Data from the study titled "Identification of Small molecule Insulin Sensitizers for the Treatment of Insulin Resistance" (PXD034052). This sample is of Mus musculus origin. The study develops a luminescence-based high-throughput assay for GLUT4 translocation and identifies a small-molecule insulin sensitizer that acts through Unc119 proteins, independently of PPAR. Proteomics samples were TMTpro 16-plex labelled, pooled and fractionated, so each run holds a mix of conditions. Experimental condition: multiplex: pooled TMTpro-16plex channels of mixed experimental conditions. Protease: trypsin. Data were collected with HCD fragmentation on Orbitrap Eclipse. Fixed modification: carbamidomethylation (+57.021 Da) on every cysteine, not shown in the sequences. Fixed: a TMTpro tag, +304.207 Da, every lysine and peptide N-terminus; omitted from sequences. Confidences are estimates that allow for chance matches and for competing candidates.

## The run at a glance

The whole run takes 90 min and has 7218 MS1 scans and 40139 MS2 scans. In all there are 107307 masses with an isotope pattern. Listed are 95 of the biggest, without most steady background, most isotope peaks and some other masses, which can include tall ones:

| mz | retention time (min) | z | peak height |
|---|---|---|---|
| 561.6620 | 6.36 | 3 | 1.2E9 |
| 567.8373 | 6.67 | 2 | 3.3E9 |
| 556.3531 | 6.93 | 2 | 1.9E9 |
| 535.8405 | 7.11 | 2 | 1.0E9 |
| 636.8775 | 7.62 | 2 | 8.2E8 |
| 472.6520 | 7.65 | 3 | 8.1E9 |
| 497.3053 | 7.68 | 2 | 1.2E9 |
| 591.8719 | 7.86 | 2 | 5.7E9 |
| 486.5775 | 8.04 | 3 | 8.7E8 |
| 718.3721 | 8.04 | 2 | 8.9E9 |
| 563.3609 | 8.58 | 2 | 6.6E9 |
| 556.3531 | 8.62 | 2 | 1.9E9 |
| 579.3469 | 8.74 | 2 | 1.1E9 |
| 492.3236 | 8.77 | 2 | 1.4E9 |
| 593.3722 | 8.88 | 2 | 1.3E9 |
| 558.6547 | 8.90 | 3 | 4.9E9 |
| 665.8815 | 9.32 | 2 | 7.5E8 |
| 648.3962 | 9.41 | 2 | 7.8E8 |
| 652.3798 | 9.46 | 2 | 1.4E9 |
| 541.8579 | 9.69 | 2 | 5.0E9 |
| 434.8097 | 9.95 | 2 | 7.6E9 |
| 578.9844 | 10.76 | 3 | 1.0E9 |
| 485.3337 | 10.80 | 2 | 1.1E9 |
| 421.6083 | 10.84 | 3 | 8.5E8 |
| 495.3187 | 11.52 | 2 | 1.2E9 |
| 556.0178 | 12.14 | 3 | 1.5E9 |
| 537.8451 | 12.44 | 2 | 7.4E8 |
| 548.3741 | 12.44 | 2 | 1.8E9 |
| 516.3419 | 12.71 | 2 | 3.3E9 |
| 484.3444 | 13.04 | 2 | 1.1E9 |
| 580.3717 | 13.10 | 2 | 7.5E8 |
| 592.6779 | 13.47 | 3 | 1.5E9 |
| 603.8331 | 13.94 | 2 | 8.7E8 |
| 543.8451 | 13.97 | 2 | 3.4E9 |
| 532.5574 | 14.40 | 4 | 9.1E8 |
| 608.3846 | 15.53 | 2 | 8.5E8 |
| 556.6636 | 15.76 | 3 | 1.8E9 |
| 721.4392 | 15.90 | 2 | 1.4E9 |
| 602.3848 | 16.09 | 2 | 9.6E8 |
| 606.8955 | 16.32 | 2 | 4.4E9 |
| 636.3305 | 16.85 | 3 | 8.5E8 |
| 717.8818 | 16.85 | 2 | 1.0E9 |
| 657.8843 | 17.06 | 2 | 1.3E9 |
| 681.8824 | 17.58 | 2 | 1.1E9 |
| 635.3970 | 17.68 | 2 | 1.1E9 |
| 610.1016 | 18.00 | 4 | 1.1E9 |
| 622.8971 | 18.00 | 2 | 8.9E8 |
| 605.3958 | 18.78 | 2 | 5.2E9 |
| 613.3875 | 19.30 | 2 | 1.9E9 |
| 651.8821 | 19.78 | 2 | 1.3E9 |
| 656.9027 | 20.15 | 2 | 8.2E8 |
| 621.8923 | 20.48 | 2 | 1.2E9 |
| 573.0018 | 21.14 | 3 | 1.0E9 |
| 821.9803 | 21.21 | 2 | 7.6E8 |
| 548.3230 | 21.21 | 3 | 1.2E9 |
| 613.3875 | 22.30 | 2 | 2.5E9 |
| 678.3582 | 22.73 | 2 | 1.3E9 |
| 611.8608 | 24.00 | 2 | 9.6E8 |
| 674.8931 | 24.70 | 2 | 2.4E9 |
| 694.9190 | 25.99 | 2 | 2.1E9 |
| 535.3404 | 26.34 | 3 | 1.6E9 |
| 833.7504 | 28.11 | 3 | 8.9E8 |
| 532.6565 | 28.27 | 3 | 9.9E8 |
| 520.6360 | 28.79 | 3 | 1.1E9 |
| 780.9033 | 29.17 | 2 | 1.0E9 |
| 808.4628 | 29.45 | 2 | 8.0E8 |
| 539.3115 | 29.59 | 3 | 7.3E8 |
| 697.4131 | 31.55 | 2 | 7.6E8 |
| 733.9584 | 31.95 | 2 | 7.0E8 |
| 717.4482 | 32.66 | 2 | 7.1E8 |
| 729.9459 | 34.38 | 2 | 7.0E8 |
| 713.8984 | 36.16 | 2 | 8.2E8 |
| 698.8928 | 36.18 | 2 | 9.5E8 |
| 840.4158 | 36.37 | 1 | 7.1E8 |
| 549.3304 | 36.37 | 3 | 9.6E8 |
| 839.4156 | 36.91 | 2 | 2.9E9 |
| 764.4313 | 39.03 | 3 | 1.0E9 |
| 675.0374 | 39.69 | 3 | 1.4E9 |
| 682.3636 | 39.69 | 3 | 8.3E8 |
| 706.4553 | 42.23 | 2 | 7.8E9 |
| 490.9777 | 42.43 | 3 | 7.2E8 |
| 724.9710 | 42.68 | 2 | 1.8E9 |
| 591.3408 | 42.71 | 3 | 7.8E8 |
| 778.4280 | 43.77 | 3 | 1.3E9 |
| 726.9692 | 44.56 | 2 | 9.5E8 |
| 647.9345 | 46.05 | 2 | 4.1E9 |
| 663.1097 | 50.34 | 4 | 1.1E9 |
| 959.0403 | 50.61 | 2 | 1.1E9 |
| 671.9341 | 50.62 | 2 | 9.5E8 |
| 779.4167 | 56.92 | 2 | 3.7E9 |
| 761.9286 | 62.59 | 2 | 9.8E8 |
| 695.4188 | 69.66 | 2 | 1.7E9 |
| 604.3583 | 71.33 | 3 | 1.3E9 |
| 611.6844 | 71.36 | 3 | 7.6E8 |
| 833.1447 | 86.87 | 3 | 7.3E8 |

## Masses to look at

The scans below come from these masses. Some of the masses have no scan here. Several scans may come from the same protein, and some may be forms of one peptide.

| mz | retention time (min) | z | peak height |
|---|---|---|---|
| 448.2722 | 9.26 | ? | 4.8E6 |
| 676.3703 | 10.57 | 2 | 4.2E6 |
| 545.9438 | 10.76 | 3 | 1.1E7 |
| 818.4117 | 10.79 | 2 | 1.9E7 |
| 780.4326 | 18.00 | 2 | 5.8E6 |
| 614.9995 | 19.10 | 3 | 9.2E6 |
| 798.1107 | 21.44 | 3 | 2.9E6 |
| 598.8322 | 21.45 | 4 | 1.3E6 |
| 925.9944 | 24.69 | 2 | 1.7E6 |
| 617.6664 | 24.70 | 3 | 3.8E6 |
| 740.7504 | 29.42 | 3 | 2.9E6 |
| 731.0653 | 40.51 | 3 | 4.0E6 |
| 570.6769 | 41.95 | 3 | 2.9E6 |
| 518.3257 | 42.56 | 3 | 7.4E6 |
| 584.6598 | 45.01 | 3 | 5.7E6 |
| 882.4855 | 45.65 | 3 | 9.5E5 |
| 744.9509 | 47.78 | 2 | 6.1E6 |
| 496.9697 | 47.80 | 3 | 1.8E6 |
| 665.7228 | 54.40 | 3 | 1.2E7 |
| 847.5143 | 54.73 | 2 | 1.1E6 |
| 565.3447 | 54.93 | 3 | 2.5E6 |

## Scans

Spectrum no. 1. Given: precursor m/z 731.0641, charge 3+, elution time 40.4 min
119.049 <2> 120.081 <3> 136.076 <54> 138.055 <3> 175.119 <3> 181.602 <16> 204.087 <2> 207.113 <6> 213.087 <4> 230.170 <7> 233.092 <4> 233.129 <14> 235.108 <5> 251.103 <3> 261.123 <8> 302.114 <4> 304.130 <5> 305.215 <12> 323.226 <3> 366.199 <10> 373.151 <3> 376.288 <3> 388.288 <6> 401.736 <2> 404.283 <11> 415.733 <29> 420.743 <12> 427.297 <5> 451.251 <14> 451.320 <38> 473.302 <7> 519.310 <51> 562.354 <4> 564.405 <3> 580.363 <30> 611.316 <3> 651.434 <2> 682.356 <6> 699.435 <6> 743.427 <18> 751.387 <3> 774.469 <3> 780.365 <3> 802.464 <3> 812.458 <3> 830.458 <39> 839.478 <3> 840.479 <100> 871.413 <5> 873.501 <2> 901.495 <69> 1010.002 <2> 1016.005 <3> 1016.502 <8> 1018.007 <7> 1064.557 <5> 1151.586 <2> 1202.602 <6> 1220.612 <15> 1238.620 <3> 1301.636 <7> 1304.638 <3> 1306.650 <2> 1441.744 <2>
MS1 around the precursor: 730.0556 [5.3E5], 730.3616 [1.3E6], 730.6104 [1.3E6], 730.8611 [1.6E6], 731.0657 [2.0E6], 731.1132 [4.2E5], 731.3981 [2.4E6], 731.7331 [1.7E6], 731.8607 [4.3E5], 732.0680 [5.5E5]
Peaks accounted for: 136.076 is immonium Y, 207.113 is AY-CO internal, 213.087 is DP internal, 233.092 is YS-H2O internal, 233.129 is PY-CO internal, 235.108 is AY internal, 251.103 is YS internal, 261.123 is PY internal, 305.215 is intact tag, 376.288 is a(1), 404.283 is b(1), 420.743 is y(4)²⁺, 451.320 is y(1), 519.310 is b(2), 562.354 is y(2)-H2O, 580.363 is y(2), 743.427 is y(3), 802.464 is a(5), 830.458 is b(5), 840.479 is y(4), 873.501 is a(6), 901.495 is b(6), 1064.557 is b(7), 1151.586 is b(8), 1220.612 is b(9)-H2O, 1238.620 is b(9)
Assignment: VDPDVAYSSIPYEK (near certain, 99%)
Source protein: Leukotriene A-4 hydrolase (Lta4h, P24527)

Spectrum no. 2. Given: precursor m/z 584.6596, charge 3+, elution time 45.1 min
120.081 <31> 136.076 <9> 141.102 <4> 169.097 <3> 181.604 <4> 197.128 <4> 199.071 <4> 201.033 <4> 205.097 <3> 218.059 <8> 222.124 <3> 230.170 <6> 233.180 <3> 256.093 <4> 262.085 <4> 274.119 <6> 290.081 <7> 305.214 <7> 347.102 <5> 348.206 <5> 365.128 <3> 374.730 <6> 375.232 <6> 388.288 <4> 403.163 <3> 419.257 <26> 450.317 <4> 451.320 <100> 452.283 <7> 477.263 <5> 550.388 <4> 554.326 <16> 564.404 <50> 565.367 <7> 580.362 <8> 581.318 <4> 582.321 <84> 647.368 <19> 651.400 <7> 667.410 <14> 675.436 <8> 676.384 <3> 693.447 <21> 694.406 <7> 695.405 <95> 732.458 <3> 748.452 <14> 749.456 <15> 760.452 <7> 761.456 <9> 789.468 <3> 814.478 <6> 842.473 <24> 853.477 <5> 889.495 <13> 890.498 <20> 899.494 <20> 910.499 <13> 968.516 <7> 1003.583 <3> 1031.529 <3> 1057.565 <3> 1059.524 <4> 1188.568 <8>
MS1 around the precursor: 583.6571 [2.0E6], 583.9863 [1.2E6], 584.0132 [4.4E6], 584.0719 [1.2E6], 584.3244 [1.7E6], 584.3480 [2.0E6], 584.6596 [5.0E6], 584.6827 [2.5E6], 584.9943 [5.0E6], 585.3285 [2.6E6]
Peaks accounted for: none
Assignment: not identified

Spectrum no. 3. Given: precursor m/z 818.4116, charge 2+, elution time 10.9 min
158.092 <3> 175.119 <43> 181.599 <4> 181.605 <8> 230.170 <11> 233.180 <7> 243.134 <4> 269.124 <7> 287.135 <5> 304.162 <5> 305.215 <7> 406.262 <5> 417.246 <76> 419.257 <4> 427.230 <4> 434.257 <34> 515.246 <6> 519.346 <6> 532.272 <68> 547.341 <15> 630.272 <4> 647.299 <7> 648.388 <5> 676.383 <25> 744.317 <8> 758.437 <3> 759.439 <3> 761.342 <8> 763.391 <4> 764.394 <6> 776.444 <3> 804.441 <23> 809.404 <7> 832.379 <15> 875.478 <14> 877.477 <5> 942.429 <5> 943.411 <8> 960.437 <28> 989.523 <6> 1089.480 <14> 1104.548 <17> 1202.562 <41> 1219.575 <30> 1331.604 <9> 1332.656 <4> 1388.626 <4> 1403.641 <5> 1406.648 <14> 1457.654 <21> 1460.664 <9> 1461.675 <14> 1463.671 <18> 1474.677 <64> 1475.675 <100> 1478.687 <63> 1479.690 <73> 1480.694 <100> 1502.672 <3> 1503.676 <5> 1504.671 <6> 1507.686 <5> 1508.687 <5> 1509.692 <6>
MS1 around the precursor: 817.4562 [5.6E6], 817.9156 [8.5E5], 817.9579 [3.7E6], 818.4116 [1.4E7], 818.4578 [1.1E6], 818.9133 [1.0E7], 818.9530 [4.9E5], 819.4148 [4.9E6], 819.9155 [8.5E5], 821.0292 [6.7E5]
Peaks accounted for: 158.092 is y(1)-NH3, 175.119 is y(1), 243.134 is LE internal, 287.135 is y(2)-NH3, 304.162 is y(2), 305.215 is intact tag, 406.262 is a(1), 417.246 is y(3), 434.257 is b(1), 515.246 is y(4)-NH3, 519.346 is a(2), 532.272 is y(4), 547.341 is b(2), 630.272 is y(5)-NH3, 647.299 is y(5), 648.388 is a(3), 676.383 is b(3), 744.317 is y(6)-NH3, 761.342 is y(6), 776.444 is a(4), 804.441 is b(4), 809.404 is parent-H2O²⁺, 832.379 is y(7), 875.478 is b(5), 942.429 is y(8)-H2O, 943.411 is y(8)-NH3, 960.437 is y(8), 989.523 is b(6), 1089.480 is y(9), 1104.548 is b(7), 1202.562 is y(10), 1219.575 is b(8), 1332.656 is b(9)
Assignment: ELEQANDDLER (near certain, 99%)
Source protein: Nuclear distribution protein nudE-like 1 (Ndel1, Q9ERR1) (or a close relative)

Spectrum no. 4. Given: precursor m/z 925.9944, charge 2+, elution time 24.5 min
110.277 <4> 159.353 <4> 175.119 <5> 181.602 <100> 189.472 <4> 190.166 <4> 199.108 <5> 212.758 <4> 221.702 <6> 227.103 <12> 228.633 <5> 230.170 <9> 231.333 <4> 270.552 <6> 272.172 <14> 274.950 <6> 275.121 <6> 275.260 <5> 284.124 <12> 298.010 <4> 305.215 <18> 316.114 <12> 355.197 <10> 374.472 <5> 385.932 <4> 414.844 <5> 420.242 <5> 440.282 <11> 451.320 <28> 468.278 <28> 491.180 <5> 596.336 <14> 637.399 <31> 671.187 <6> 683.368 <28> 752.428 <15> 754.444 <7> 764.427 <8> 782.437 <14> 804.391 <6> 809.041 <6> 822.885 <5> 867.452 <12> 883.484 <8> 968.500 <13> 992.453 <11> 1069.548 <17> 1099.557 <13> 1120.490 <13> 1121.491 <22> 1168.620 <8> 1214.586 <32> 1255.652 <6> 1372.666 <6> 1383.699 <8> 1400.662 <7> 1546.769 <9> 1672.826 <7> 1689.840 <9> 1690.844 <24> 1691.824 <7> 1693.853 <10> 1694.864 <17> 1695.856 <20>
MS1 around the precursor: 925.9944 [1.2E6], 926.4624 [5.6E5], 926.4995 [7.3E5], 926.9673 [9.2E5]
Peaks accounted for: 305.215 is intact tag, 440.282 is a(1), 451.320 is y(1), 468.278 is b(1), 596.336 is b(2), 637.399 is y(2), 683.368 is b(3), 752.428 is y(3), 754.444 is a(4), 764.427 is b(4)-H2O, 782.437 is b(4), 867.452 is y(4), 883.484 is b(5), 968.500 is y(5), 1069.548 is y(6), 1099.557 is b(7), 1168.620 is y(7), 1214.586 is b(8), 1255.652 is y(8), 1372.666 is a(9), 1383.699 is y(9), 1400.662 is b(9)
Assignment: YQSVTTDDWK (near certain, 99%)
Source protein: Leukotriene A-4 hydrolase (Lta4h, P24527)

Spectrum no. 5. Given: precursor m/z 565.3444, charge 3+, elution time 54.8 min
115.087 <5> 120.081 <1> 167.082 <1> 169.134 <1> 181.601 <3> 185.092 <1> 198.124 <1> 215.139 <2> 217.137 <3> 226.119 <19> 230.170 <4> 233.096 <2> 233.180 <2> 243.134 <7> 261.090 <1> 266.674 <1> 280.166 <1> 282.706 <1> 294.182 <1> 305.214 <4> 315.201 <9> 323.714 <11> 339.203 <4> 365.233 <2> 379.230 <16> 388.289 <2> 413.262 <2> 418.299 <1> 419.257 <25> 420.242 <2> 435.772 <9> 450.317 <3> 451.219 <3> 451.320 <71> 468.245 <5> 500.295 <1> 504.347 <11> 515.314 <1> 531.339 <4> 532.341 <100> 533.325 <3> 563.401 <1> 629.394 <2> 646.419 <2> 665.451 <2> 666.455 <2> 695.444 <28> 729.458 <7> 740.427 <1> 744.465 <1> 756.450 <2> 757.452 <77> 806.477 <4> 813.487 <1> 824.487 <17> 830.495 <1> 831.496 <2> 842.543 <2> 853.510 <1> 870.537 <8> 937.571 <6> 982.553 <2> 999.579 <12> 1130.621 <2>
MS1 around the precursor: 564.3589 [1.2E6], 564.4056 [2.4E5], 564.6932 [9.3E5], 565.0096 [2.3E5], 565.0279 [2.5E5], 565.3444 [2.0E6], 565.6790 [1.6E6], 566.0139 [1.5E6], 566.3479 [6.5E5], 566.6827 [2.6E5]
Peaks accounted for: 198.124 is PQ-CO internal, 215.139 is LE-CO internal, 226.119 is PQ internal, 233.096 is EM-CO internal, 243.134 is LE internal, 261.090 is EM internal, 282.706 is y(2)²⁺, 305.214 is intact tag, 339.203 is LPQ internal, 419.257 is b(1), 451.320 is y(1), 468.245 is PQLE internal, 504.347 is a(2), 515.314 is b(2)-NH3, 532.341 is b(2), 629.394 is b(3), 695.444 is y(3), 729.458 is a(4), 740.427 is b(4)-NH3, 757.452 is b(4), 806.477 is y(4)-H2O, 824.487 is y(4), 842.543 is a(5), 853.510 is b(5)-NH3, 870.537 is b(5), 937.571 is y(5), 982.553 is b(6)-NH3, 999.579 is b(6), 1130.621 is b(7)
Assignment: NLPQLEMLK (near certain, 99%)
Source protein: Prefoldin subunit 5 (Pfdn5, Q9WU28)

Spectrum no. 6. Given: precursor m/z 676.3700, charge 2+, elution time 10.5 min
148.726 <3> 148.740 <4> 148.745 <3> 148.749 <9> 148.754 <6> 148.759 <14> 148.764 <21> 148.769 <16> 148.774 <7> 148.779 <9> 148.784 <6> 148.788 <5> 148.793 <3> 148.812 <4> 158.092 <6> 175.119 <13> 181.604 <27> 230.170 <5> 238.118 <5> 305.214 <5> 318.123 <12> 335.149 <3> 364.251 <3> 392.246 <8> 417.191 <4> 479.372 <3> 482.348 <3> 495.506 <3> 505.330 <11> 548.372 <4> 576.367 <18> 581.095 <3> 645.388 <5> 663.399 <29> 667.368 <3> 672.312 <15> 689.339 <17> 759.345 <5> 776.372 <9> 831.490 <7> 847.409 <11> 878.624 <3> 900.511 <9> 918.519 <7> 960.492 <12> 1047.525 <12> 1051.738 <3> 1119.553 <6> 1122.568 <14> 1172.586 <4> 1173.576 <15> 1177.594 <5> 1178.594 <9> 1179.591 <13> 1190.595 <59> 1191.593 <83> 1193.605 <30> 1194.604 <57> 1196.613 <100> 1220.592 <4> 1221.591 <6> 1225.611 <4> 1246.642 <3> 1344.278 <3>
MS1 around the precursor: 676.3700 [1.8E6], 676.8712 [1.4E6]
Peaks accounted for: 158.092 is y(1)-NH3, 175.119 is y(1), 305.214 is intact tag, 318.123 is y(2)-NH3, 335.149 is y(2), 364.251 is a(1), 392.246 is b(1), 417.191 is y(3)-NH3, 505.330 is b(2), 548.372 is a(3), 576.367 is b(3), 645.388 is b(4)-H2O, 663.399 is b(4), 667.368 is parent-H2O²⁺, 672.312 is y(6)-NH3, 689.339 is y(6), 759.345 is y(7)-NH3, 776.372 is y(7), 831.490 is b(6), 847.409 is y(8), 900.511 is b(7)-H2O, 918.519 is b(7), 960.492 is y(9)
Assignment: SLASPASVCR (near certain, 99%)
Source protein: Leukotriene A-4 hydrolase (Lta4h, P24527)

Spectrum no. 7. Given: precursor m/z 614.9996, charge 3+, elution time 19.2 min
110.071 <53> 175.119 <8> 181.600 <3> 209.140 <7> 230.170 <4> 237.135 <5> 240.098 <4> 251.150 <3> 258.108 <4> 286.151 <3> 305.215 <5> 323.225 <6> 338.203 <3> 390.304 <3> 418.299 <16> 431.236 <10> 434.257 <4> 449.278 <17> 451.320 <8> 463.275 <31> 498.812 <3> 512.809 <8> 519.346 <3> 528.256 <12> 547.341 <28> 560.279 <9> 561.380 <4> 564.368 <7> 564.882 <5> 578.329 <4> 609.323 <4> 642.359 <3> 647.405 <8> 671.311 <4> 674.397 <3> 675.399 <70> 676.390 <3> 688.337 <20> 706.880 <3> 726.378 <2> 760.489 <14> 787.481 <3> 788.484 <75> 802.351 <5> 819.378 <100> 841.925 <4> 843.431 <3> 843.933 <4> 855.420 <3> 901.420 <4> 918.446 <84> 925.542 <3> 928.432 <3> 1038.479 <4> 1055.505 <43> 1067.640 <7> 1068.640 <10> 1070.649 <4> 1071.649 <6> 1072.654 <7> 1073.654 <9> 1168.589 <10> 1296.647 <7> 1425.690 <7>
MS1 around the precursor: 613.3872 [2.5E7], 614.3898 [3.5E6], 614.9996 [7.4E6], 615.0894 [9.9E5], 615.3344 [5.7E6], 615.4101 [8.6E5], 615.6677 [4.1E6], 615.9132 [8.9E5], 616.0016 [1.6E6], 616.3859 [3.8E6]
Peaks accounted for: 110.071 is immonium H, 175.119 is y(1), 209.140 is HV-CO internal, 237.135 is HV internal, 240.098 is EQ-H2O internal, 251.150 is LH internal, 258.108 is EQ internal, 286.151 is y(2)-NH3, 305.215 is intact tag, 390.304 is a(1), 418.299 is b(1), 431.236 is y(3), 463.275 is b(5)²⁺, 512.809 is b(6)²⁺, 519.346 is a(2), 528.256 is y(8)²⁺, 547.341 is b(2), 560.279 is y(4), 578.329 is b(7)²⁺, 609.323 is parent-NH3³⁺, 642.359 is b(8)²⁺, 647.405 is a(3), 671.311 is y(5)-NH3, 675.399 is b(3), 688.337 is y(5), 706.880 is b(9)²⁺, 760.489 is a(4), 788.484 is b(4), 802.351 is y(6)-NH3, 819.378 is y(6), 901.420 is y(7)-NH3, 918.446 is y(7), 925.542 is b(5), 1038.479 is y(8)-NH3, 1055.505 is y(8), 1168.589 is y(9), 1296.647 is y(10), 1425.690 is y(11)
Assignment: LEQLHVMQEQQR (near certain, 99%)
Source protein: SCY1-like protein 2 (Scyl2, Q8CFE4)

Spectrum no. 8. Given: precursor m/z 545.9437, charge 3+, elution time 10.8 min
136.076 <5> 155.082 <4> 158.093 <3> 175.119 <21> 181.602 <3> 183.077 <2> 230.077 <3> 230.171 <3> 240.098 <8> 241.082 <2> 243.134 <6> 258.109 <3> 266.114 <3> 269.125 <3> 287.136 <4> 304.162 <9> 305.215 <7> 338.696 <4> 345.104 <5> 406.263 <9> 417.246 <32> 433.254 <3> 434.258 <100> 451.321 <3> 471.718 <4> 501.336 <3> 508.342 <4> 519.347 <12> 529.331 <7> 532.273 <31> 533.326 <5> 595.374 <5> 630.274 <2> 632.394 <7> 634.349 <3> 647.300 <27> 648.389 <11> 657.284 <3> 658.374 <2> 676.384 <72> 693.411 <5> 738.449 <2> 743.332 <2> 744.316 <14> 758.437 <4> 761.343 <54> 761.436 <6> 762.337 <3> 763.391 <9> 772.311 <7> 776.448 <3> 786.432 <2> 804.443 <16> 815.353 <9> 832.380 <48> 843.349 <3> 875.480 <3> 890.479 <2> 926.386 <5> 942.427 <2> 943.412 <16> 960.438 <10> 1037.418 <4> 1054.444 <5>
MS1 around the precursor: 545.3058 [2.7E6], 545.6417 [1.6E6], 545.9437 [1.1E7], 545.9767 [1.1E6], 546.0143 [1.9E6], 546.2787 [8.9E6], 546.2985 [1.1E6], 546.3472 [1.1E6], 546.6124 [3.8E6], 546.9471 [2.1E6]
The same neutral mass as scan 3, in a different charge state and at about the same time. Recurring here: that scan's y(1), y(2), y(3), y(4), y(5), y(6), y(7) and y(8).
Peaks accounted for: 158.093 is y(1)-NH3, 175.119 is y(1), 230.077 is ND internal, 240.098 is EQ-H2O internal, 243.134 is LE internal, 258.109 is EQ internal, 287.136 is y(2)-NH3, 304.162 is y(2), 305.215 is intact tag, 345.104 is NDD internal, 406.263 is a(1), 417.246 is y(3), 434.258 is b(1), 471.718 is y(8)-H2O²⁺, 519.347 is a(2), 529.331 is b(2)-H2O, 532.273 is y(4), 630.274 is y(5)-NH3, 647.300 is y(5), 648.389 is a(3), 658.374 is b(3)-H2O, 676.384 is b(3), 743.332 is y(6)-H2O, 744.316 is y(6)-NH3, 761.343 is y(6), 776.448 is a(4), 786.432 is b(4)-H2O, 804.443 is b(4), 815.353 is y(7)-NH3, 832.380 is y(7), 875.480 is b(5), 942.427 is y(8)-H2O, 943.412 is y(8)-NH3, 960.438 is y(8)
Assignment: ELEQANDDLER (near certain, 99%)
Source protein: Nuclear distribution protein nudE-like 1 (Ndel1, Q9ERR1) (or a close relative)

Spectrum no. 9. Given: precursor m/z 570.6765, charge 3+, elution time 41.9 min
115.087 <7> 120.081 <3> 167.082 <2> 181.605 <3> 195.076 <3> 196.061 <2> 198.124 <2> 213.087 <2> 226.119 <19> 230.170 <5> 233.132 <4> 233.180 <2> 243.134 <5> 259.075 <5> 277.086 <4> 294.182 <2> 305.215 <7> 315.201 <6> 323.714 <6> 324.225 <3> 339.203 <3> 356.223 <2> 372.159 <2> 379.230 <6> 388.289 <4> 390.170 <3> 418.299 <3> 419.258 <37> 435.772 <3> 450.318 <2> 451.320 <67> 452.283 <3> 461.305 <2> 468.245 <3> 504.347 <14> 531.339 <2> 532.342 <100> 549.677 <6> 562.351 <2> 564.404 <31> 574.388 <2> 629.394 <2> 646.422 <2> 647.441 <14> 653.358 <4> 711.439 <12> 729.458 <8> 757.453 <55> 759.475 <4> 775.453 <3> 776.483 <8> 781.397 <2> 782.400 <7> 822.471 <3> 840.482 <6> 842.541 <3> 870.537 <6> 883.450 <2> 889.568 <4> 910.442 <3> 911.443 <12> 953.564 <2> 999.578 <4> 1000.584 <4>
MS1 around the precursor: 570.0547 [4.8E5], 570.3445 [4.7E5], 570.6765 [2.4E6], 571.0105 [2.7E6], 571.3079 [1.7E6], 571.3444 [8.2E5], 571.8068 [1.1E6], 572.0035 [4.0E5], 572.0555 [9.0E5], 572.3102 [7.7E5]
Compared with scan 5, this peptide measures about 16.00 Da heavier. Shared peaks include that scan's b(1), b(2), b(3), b(4), b(5), b(6) and y(1). Moved by the same mass: that scan's y(3) to 711.439, y(4) to 840.482, y(5) to 953.564.
Peaks accounted for: 198.124 is PQ-CO internal, 226.119 is PQ internal, 243.134 is LE internal, 259.075 is EM[Oxidation]-H2O internal, 277.086 is EM[Oxidation] internal, 305.215 is intact tag, 324.225 is y(3)-CH4SO²⁺, 339.203 is LPQ internal, 356.223 is y(3)²⁺, 372.159 is LEM[Oxidation]-H2O internal, 390.170 is LEM[Oxidation] internal, 419.258 is b(1), 451.320 is y(1), 452.283 is LPQL internal, 468.245 is PQLE internal, 504.347 is a(2), 532.342 is b(2), 564.404 is y(2), 629.394 is b(3), 647.441 is y(3)-CH4SO, 711.439 is y(3), 729.458 is a(4), 757.453 is b(4), 776.483 is y(4)-CH4SO, 822.471 is y(4)-H2O, 840.482 is y(4), 842.541 is a(5), 870.537 is b(5), 889.568 is y(5)-CH4SO, 953.564 is y(5), 999.578 is b(6), 1000.584 is b(6) isotope
Assignment: NLPQLEM[Oxidation]LK (near certain, 99%)
Source protein: Prefoldin subunit 5 (Pfdn5, Q9WU28)

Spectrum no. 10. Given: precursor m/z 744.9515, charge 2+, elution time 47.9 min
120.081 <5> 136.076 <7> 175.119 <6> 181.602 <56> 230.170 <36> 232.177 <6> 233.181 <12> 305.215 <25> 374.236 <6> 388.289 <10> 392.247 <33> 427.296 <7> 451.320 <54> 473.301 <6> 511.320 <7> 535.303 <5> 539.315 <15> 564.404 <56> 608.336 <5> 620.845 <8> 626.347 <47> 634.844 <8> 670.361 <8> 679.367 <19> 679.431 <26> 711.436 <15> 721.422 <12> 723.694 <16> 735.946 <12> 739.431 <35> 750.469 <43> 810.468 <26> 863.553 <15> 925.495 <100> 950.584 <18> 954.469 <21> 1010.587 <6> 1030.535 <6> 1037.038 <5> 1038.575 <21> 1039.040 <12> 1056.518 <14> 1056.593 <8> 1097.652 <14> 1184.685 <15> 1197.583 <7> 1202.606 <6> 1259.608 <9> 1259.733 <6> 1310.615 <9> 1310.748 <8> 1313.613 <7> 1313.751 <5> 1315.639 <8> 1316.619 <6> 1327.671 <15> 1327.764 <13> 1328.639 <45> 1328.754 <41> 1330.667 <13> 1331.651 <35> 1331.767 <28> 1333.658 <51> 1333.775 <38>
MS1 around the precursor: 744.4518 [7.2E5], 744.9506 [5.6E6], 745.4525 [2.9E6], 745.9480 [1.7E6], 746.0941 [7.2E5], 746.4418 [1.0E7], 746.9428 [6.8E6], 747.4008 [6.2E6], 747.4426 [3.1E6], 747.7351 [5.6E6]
Peaks accounted for: 120.081 is immonium F, 305.215 is intact tag, 392.247 is b(1), 451.320 is y(1), 511.320 is a(2), 539.315 is b(2), 564.404 is y(2), 608.336 is b(3)-H2O, 626.347 is b(3), 679.431 is y(3), 711.436 is a(4), 721.422 is b(4)-H2O, 735.946 is parent-H2O²⁺, 739.431 is b(4), 750.469 is y(4), 810.468 is b(5), 863.553 is y(5), 925.495 is b(6), 950.584 is y(6), 1010.587 is a(7), 1038.575 is b(7), 1097.652 is y(7)
Assignment: SFSIADLK (near certain, 99%)
Source protein: Leukotriene A-4 hydrolase (Lta4h, P24527)

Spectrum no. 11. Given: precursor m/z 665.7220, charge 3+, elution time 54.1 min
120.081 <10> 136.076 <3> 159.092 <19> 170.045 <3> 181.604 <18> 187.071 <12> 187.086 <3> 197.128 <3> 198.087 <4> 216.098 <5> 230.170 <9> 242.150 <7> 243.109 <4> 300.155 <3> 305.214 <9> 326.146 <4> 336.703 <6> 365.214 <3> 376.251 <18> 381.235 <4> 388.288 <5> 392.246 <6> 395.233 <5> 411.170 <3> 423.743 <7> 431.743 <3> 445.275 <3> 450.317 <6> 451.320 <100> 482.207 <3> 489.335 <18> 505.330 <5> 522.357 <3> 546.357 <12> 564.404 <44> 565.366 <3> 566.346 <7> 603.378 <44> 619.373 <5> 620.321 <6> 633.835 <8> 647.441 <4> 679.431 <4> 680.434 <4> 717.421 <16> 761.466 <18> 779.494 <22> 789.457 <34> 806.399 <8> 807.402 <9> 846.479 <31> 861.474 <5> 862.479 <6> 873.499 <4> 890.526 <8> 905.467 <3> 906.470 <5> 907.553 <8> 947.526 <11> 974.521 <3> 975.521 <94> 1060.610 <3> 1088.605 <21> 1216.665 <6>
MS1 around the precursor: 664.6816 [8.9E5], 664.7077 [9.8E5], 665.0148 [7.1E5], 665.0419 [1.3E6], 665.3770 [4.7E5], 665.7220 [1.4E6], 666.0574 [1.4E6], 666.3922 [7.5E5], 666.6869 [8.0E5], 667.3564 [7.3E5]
Peaks accounted for: 159.092 is immonium W, 187.071 is GE internal, 198.087 is NT-H2O internal, 216.098 is NT internal, 242.150 is LQ internal, 243.109 is QN internal, 300.155 is GEL internal, 305.214 is intact tag, 376.251 is b(1), 445.275 is y(5)-H2O²⁺, 451.320 is y(1), 489.335 is b(2), 546.357 is b(3), 564.404 is y(2), 603.378 is b(4), 647.441 is y(3)-H2O, 761.466 is a(5), 779.494 is y(4), 789.457 is b(5), 846.479 is b(6), 890.526 is y(5)-NH3, 907.553 is y(5), 947.526 is a(7), 975.521 is b(7), 1060.610 is a(8), 1088.605 is b(8), 1216.665 is b(9)
Assignment: ALGGWGELQNTIK (near certain, 99%)
Source protein: Leukotriene A-4 hydrolase (Lta4h, P24527)

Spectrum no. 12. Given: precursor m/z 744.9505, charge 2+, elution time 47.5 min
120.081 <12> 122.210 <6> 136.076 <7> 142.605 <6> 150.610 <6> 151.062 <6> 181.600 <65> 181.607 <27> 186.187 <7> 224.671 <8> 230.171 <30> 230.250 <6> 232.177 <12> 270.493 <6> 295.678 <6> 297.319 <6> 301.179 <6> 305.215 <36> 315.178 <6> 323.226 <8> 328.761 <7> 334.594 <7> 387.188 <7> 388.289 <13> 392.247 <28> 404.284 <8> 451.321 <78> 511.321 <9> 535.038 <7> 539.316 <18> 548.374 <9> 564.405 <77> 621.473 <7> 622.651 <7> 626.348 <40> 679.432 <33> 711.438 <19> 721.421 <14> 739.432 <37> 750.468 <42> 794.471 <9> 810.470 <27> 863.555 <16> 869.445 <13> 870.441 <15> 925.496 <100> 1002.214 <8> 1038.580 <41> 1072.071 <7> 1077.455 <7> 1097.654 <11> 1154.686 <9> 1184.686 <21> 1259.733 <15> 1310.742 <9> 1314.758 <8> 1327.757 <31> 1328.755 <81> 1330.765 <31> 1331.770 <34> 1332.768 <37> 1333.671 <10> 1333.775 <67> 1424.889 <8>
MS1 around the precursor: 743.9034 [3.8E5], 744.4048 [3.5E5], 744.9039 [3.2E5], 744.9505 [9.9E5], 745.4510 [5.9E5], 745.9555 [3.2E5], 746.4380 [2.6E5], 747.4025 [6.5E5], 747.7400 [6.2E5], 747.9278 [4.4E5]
The same precursor as scan 10 and at about the same time. Shared peaks include scan 10's b(6), b(7), y(1), y(2), y(3), y(4), y(5) and y(7).
Peaks accounted for: 120.081 is immonium F, 305.215 is intact tag, 387.188 is SIAD internal, 392.247 is b(1), 451.321 is y(1), 511.321 is a(2), 539.316 is b(2), 564.405 is y(2), 626.348 is b(3), 679.432 is y(3), 711.438 is a(4), 721.421 is b(4)-H2O, 739.432 is b(4), 750.468 is y(4), 810.470 is b(5), 863.555 is y(5), 925.496 is b(6), 1038.580 is b(7), 1097.654 is y(7)
Assignment: SFSIADLK (near certain, 99%)
Source protein: Leukotriene A-4 hydrolase (Lta4h, P24527)

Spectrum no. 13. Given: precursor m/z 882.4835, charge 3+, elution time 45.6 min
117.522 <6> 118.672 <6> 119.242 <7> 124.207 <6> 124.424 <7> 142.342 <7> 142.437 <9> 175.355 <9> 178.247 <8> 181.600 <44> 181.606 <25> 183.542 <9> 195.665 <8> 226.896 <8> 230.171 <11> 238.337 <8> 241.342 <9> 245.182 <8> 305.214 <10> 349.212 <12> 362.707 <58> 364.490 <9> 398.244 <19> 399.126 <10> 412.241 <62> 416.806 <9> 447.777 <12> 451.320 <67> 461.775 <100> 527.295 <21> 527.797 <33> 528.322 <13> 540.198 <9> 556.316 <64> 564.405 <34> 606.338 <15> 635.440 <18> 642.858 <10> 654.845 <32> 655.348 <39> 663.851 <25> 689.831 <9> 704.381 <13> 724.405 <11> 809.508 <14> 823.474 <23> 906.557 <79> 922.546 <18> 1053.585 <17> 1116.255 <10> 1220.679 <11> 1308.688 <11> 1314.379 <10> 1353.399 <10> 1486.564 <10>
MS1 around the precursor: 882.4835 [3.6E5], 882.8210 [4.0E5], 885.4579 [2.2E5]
Peaks accounted for: 305.214 is intact tag, 362.707 is b(4)²⁺, 412.241 is b(5)²⁺, 451.320 is y(1), 461.775 is b(6)²⁺, 527.295 is b(7)²⁺, 528.322 is a(2), 556.316 is b(2), 564.405 is y(2), 635.440 is y(3), 654.845 is b(9)-H2O²⁺, 655.348 is b(9)-H2O²⁺ isotope, 663.851 is b(9)²⁺, 704.381 is b(10)-H2O²⁺, 724.405 is b(4), 809.508 is y(5), 823.474 is b(5), 906.557 is y(6), 922.546 is b(6), 1053.585 is b(7), 1220.679 is y(9), 1308.688 is b(9)-H2O
Assignment: NHPAVVMWSVANEPSSALK (near certain, 99%)
Source protein: Beta-glucuronidase (Gusb, P12265)

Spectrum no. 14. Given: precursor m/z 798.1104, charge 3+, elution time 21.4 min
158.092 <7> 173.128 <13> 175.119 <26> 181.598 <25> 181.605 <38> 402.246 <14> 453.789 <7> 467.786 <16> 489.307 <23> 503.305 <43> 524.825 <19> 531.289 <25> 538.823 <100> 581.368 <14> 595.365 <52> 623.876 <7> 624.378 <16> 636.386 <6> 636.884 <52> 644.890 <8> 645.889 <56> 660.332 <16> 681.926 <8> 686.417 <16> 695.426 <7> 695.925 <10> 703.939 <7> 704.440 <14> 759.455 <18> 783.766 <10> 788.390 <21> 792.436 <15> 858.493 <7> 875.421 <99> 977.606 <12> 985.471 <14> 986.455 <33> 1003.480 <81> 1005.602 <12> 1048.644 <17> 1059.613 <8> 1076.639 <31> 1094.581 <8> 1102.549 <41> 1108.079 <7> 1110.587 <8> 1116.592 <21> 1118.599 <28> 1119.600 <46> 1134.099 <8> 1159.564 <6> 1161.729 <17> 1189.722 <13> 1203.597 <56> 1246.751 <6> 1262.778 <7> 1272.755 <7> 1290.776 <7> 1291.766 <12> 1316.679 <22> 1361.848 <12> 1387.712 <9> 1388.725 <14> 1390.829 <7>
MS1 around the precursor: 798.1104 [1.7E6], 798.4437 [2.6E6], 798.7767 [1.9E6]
Peaks accounted for: 158.092 is y(1)-NH3, 175.119 is y(1), 402.246 is y(3), 467.786 is b(6)²⁺, 503.305 is b(7)²⁺, 531.289 is y(4), 538.823 is b(8)²⁺, 595.365 is b(9)²⁺, 636.884 is b(10)-H2O²⁺, 645.889 is b(10)²⁺, 660.332 is y(5), 686.417 is b(11)-H2O²⁺, 695.426 is b(11)²⁺, 695.925 is b(11)²⁺ isotope, 759.455 is b(12)²⁺, 788.390 is y(6), 792.436 is parent-NH3³⁺, 858.493 is b(14)-NH3²⁺, 875.421 is y(7), 977.606 is a(7), 985.471 is y(8)-H2O, 986.455 is y(8)-NH3, 1003.480 is y(8), 1005.602 is b(7), 1048.644 is a(8), 1059.613 is b(8)-NH3, 1076.639 is b(8), 1102.549 is y(9), 1161.729 is a(9), 1189.722 is b(9), 1203.597 is y(10), 1262.778 is a(10), 1272.755 is b(10)-H2O, 1290.776 is b(10), 1316.679 is y(11), 1387.712 is y(12), 1388.725 is y(12) isotope
Assignment: RTLTGTAALTVQSQEENLR (near certain, 99%)
Source protein: Leukotriene A-4 hydrolase (Lta4h, P24527)

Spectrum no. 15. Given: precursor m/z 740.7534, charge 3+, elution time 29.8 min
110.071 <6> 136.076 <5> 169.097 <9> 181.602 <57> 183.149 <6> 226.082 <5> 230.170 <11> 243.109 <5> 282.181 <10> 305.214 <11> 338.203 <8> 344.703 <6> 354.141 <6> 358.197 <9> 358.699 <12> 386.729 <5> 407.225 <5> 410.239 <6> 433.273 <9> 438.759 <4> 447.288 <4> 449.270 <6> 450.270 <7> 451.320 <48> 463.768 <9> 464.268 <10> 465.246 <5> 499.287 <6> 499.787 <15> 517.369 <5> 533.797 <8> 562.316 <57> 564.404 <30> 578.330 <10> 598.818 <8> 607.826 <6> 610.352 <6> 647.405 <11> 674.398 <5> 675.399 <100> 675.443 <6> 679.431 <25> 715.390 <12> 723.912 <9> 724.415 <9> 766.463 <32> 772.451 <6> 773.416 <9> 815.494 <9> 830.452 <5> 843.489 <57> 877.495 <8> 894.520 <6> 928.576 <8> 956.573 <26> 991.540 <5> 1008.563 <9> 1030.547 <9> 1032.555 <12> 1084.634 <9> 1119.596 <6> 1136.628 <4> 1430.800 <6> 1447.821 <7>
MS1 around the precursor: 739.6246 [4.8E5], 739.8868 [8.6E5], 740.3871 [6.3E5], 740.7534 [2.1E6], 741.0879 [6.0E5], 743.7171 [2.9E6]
Peaks accounted for: 169.097 is PA internal, 243.109 is QN internal, 282.181 is LPA internal, 305.214 is intact tag, 410.239 is PALQ internal, 433.273 is b(1), 438.759 is y(5)-H2O²⁺, 451.320 is y(1), 562.316 is b(2), 564.404 is y(2), 647.405 is a(3), 675.399 is b(3), 679.431 is y(3), 766.463 is y(4), 772.451 is b(4), 815.494 is a(5), 843.489 is b(5), 877.495 is y(5)-NH3, 894.520 is y(5), 928.576 is a(6), 956.573 is b(6), 991.540 is y(6)-NH3, 1008.563 is y(6), 1084.634 is b(7), 1119.596 is y(7)-NH3, 1136.628 is y(7), 1430.800 is y(10)-H2O
Assignment: QELPALQQNQSDLK (near certain, 99%)
Source protein: Actin cross-linking family 7 (Macf1, B1ARU4)

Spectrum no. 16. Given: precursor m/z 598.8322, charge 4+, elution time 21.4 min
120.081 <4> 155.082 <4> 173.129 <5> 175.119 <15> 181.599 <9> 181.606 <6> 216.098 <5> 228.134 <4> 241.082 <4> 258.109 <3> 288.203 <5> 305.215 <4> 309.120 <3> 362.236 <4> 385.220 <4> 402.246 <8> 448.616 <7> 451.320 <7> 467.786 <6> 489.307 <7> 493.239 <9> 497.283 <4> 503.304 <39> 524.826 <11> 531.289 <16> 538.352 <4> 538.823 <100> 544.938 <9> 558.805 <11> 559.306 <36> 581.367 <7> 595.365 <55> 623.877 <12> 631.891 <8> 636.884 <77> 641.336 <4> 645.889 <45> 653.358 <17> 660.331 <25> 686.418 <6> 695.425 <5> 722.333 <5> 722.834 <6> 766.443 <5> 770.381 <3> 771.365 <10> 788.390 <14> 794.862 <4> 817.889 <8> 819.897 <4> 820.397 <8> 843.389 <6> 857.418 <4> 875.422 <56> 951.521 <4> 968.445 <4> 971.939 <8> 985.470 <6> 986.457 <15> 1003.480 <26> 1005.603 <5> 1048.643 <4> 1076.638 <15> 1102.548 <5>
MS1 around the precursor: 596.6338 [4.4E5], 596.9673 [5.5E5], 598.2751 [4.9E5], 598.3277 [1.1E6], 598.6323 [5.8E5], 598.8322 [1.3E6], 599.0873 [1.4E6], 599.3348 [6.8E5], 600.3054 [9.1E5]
Same neutral mass as scan 14, in a different charge state and at about the same time. The peaks in common include scan 14's y(1), y(3), y(4), y(5), y(6), y(7), y(8) and y(9).
Peaks accounted for: 175.119 is y(1), 216.098 is QS internal, 228.134 is VQ internal, 258.109 is QE internal, 288.203 is y(2), 305.215 is intact tag, 385.220 is y(3)-NH3, 402.246 is y(3), 467.786 is b(6)²⁺, 493.239 is y(8)-H2O²⁺, 503.304 is b(7)²⁺, 531.289 is y(4), 538.823 is b(8)²⁺, 595.365 is b(9)²⁺, 636.884 is b(10)-H2O²⁺, 645.889 is b(10)²⁺, 660.331 is y(5), 686.418 is b(11)-H2O²⁺, 695.425 is b(11)²⁺, 770.381 is y(6)-H2O, 771.365 is y(6)-NH3, 788.390 is y(6), 857.418 is y(7)-H2O, 875.422 is y(7), 985.470 is y(8)-H2O, 986.457 is y(8)-NH3, 1003.480 is y(8), 1005.603 is b(7), 1048.643 is a(8), 1076.638 is b(8), 1102.548 is y(9)
Assignment: RTLTGTAALTVQSQEENLR (near certain, 99%)
Source protein: Leukotriene A-4 hydrolase (Lta4h, P24527)

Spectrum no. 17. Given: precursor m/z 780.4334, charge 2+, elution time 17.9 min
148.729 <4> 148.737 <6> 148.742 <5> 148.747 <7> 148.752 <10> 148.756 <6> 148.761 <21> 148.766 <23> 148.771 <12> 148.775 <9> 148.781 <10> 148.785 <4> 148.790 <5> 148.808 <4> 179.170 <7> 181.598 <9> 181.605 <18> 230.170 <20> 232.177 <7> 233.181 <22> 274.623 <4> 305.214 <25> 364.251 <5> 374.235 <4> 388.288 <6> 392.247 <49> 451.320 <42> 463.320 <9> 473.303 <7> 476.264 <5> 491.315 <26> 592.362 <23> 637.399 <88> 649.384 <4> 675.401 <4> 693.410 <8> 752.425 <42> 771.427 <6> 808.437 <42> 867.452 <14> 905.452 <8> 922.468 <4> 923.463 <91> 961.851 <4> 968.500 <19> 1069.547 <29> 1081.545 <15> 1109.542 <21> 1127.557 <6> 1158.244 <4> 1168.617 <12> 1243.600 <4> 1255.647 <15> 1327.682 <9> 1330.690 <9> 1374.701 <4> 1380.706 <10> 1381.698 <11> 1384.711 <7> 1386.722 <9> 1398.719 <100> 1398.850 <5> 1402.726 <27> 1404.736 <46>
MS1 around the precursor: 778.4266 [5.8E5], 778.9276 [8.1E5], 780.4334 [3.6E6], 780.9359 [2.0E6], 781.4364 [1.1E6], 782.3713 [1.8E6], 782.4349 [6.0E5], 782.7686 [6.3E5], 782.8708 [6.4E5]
Compared with scan 4, the neutral mass is about 291.12 Da lighter. Recurring here: scan 4's y(1), y(2), y(3), y(4), y(5), y(6) and y(7). Shifted by that mass: scan 4's b(3) to 392.247 (b(1) here), b(4) to 491.315 (b(2) here), b(5) to 592.362 (b(3) here), b(7) to 808.437 (b(5) here), b(8) to 923.463 (b(6) here).
Peaks accounted for: 305.214 is intact tag, 364.251 is a(1), 392.247 is b(1), 451.320 is y(1), 463.320 is a(2), 473.303 is b(2)-H2O, 491.315 is b(2), 592.362 is b(3), 637.399 is y(2), 675.401 is b(4)-H2O, 693.410 is b(4), 752.425 is y(3), 771.427 is parent-H2O²⁺, 808.437 is b(5), 867.452 is y(4), 905.452 is b(6)-H2O, 923.463 is b(6), 968.500 is y(5), 1069.547 is y(6), 1081.545 is a(7), 1109.542 is b(7), 1168.617 is y(7)
Assignment: SVTTDDWK (near certain, 99%)
Source protein: Leukotriene A-4 hydrolase (Lta4h, P24527)

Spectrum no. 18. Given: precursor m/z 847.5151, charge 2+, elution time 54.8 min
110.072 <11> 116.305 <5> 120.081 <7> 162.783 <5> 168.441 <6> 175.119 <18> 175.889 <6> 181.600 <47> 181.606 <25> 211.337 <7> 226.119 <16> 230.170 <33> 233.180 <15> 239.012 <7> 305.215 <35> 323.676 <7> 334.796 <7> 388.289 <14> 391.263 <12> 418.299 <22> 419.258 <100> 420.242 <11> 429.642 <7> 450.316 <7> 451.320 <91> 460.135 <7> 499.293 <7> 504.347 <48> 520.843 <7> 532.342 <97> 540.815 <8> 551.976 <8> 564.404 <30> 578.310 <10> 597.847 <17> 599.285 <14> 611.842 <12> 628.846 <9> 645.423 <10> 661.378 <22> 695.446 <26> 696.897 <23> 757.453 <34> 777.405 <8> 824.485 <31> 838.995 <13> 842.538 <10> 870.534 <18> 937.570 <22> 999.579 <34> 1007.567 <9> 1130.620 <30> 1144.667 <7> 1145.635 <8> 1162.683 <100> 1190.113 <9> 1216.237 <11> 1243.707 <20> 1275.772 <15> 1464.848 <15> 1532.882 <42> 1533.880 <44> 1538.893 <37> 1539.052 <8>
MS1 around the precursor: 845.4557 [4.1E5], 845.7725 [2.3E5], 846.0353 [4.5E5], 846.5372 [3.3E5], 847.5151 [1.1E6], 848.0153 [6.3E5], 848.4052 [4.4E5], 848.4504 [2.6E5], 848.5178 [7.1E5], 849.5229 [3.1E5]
Same neutral mass as scan 5, at another charge and at about the same time. Recurring here: that scan's b(4), b(5), b(6), b(7), y(1), y(3), y(4) and y(5).
Peaks accounted for: 226.119 is PQ internal, 305.215 is intact tag, 391.263 is a(1), 419.258 is b(1), 451.320 is y(1), 504.347 is a(2), 532.342 is b(2), 564.404 is y(2), 599.285 is PQLEM internal, 695.446 is y(3), 757.453 is b(4), 824.485 is y(4), 838.995 is parent-NH3²⁺, 842.538 is a(5), 870.534 is b(5), 937.570 is y(5), 999.579 is b(6), 1130.620 is b(7), 1144.667 is y(7)-H2O, 1162.683 is y(7), 1243.707 is b(8), 1275.772 is y(8)
Assignment: NLPQLEMLK (near certain, 99%)
Source protein: Prefoldin subunit 5 (Pfdn5, Q9WU28)

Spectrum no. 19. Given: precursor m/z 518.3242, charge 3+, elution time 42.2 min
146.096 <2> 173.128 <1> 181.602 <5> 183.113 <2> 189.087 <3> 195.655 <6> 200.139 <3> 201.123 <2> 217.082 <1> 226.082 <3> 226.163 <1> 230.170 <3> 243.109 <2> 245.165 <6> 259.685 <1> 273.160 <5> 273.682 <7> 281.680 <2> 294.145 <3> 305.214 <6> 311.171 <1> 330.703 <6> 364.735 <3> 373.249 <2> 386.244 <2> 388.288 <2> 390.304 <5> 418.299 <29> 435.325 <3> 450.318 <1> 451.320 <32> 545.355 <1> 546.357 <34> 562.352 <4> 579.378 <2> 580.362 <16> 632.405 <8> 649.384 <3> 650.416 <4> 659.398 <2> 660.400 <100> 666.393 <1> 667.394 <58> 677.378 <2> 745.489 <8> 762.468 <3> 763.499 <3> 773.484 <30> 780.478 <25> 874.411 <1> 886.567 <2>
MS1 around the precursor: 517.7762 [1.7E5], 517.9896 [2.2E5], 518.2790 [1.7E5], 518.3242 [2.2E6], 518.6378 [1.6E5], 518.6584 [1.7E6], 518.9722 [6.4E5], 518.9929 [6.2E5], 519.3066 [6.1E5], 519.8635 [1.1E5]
Peaks accounted for: 173.128 is LS-CO internal, 183.113 is LS-H2O internal, 189.087 is SE-CO internal, 201.123 is LS internal, 217.082 is SE internal, 226.163 is y(1)²⁺, 243.109 is QN internal, 281.680 is y(2)-H2O²⁺, 305.214 is intact tag, 390.304 is a(1), 418.299 is b(1), 451.320 is y(1), 546.357 is b(2), 562.352 is y(2)-H2O, 580.362 is y(2), 632.405 is a(3), 649.384 is y(3)-H2O, 660.400 is b(3), 667.394 is y(3), 745.489 is a(4), 762.468 is y(4)-H2O, 773.484 is b(4), 780.478 is y(4), 886.567 is b(5)
Assignment: IQNILSEK (near certain, 99%)
Source protein: Serum paraoxonase/arylesterase 2 (Pon2, Q62086)

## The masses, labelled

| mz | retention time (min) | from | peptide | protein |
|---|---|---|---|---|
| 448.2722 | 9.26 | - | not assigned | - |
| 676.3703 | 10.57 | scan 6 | SLASPASVCR | Lta4h |
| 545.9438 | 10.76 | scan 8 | ELEQANDDLER | Ndel1 (or a close relative) |
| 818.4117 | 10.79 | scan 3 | ELEQANDDLER | Ndel1 (or a close relative) |
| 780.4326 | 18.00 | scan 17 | SVTTDDWK | Lta4h |
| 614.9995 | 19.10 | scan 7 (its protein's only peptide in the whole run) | LEQLHVMQEQQR | Scyl2 (rests on one peptide) |
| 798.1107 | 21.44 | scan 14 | RTLTGTAALTVQSQEENLR | Lta4h |
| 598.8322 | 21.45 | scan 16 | RTLTGTAALTVQSQEENLR | Lta4h |
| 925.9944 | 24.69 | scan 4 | YQSVTTDDWK | Lta4h |
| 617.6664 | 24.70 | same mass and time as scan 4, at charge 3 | YQSVTTDDWK | Lta4h |
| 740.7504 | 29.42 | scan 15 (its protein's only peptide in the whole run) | QELPALQQNQSDLK | Macf1 (rests on one peptide) |
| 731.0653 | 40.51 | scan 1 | VDPDVAYSSIPYEK | Lta4h |
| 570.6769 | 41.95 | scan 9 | NLPQLEM[Oxidation]LK | Pfdn5 |
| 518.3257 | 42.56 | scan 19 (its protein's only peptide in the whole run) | IQNILSEK | Pon2 (rests on one peptide) |
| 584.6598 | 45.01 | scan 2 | not assigned | - |
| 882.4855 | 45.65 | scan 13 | NHPAVVMWSVANEPSSALK | Gusb |
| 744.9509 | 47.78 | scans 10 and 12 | SFSIADLK | Lta4h |
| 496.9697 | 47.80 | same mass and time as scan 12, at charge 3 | SFSIADLK | Lta4h |
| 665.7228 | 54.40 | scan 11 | ALGGWGELQNTIK | Lta4h |
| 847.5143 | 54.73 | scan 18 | NLPQLEMLK | Pfdn5 |
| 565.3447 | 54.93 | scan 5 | NLPQLEMLK | Pfdn5 |

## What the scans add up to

- Scans 1, 4, 6, 10, 11, 12, 14, 16 and 17: 7 peptides of Leukotriene A-4 hydrolase (Lta4h, P24527). These scans cover residues 9-18, 33-51, 343-355, 373-386, 417-426 and 486-493 of its 611 residues.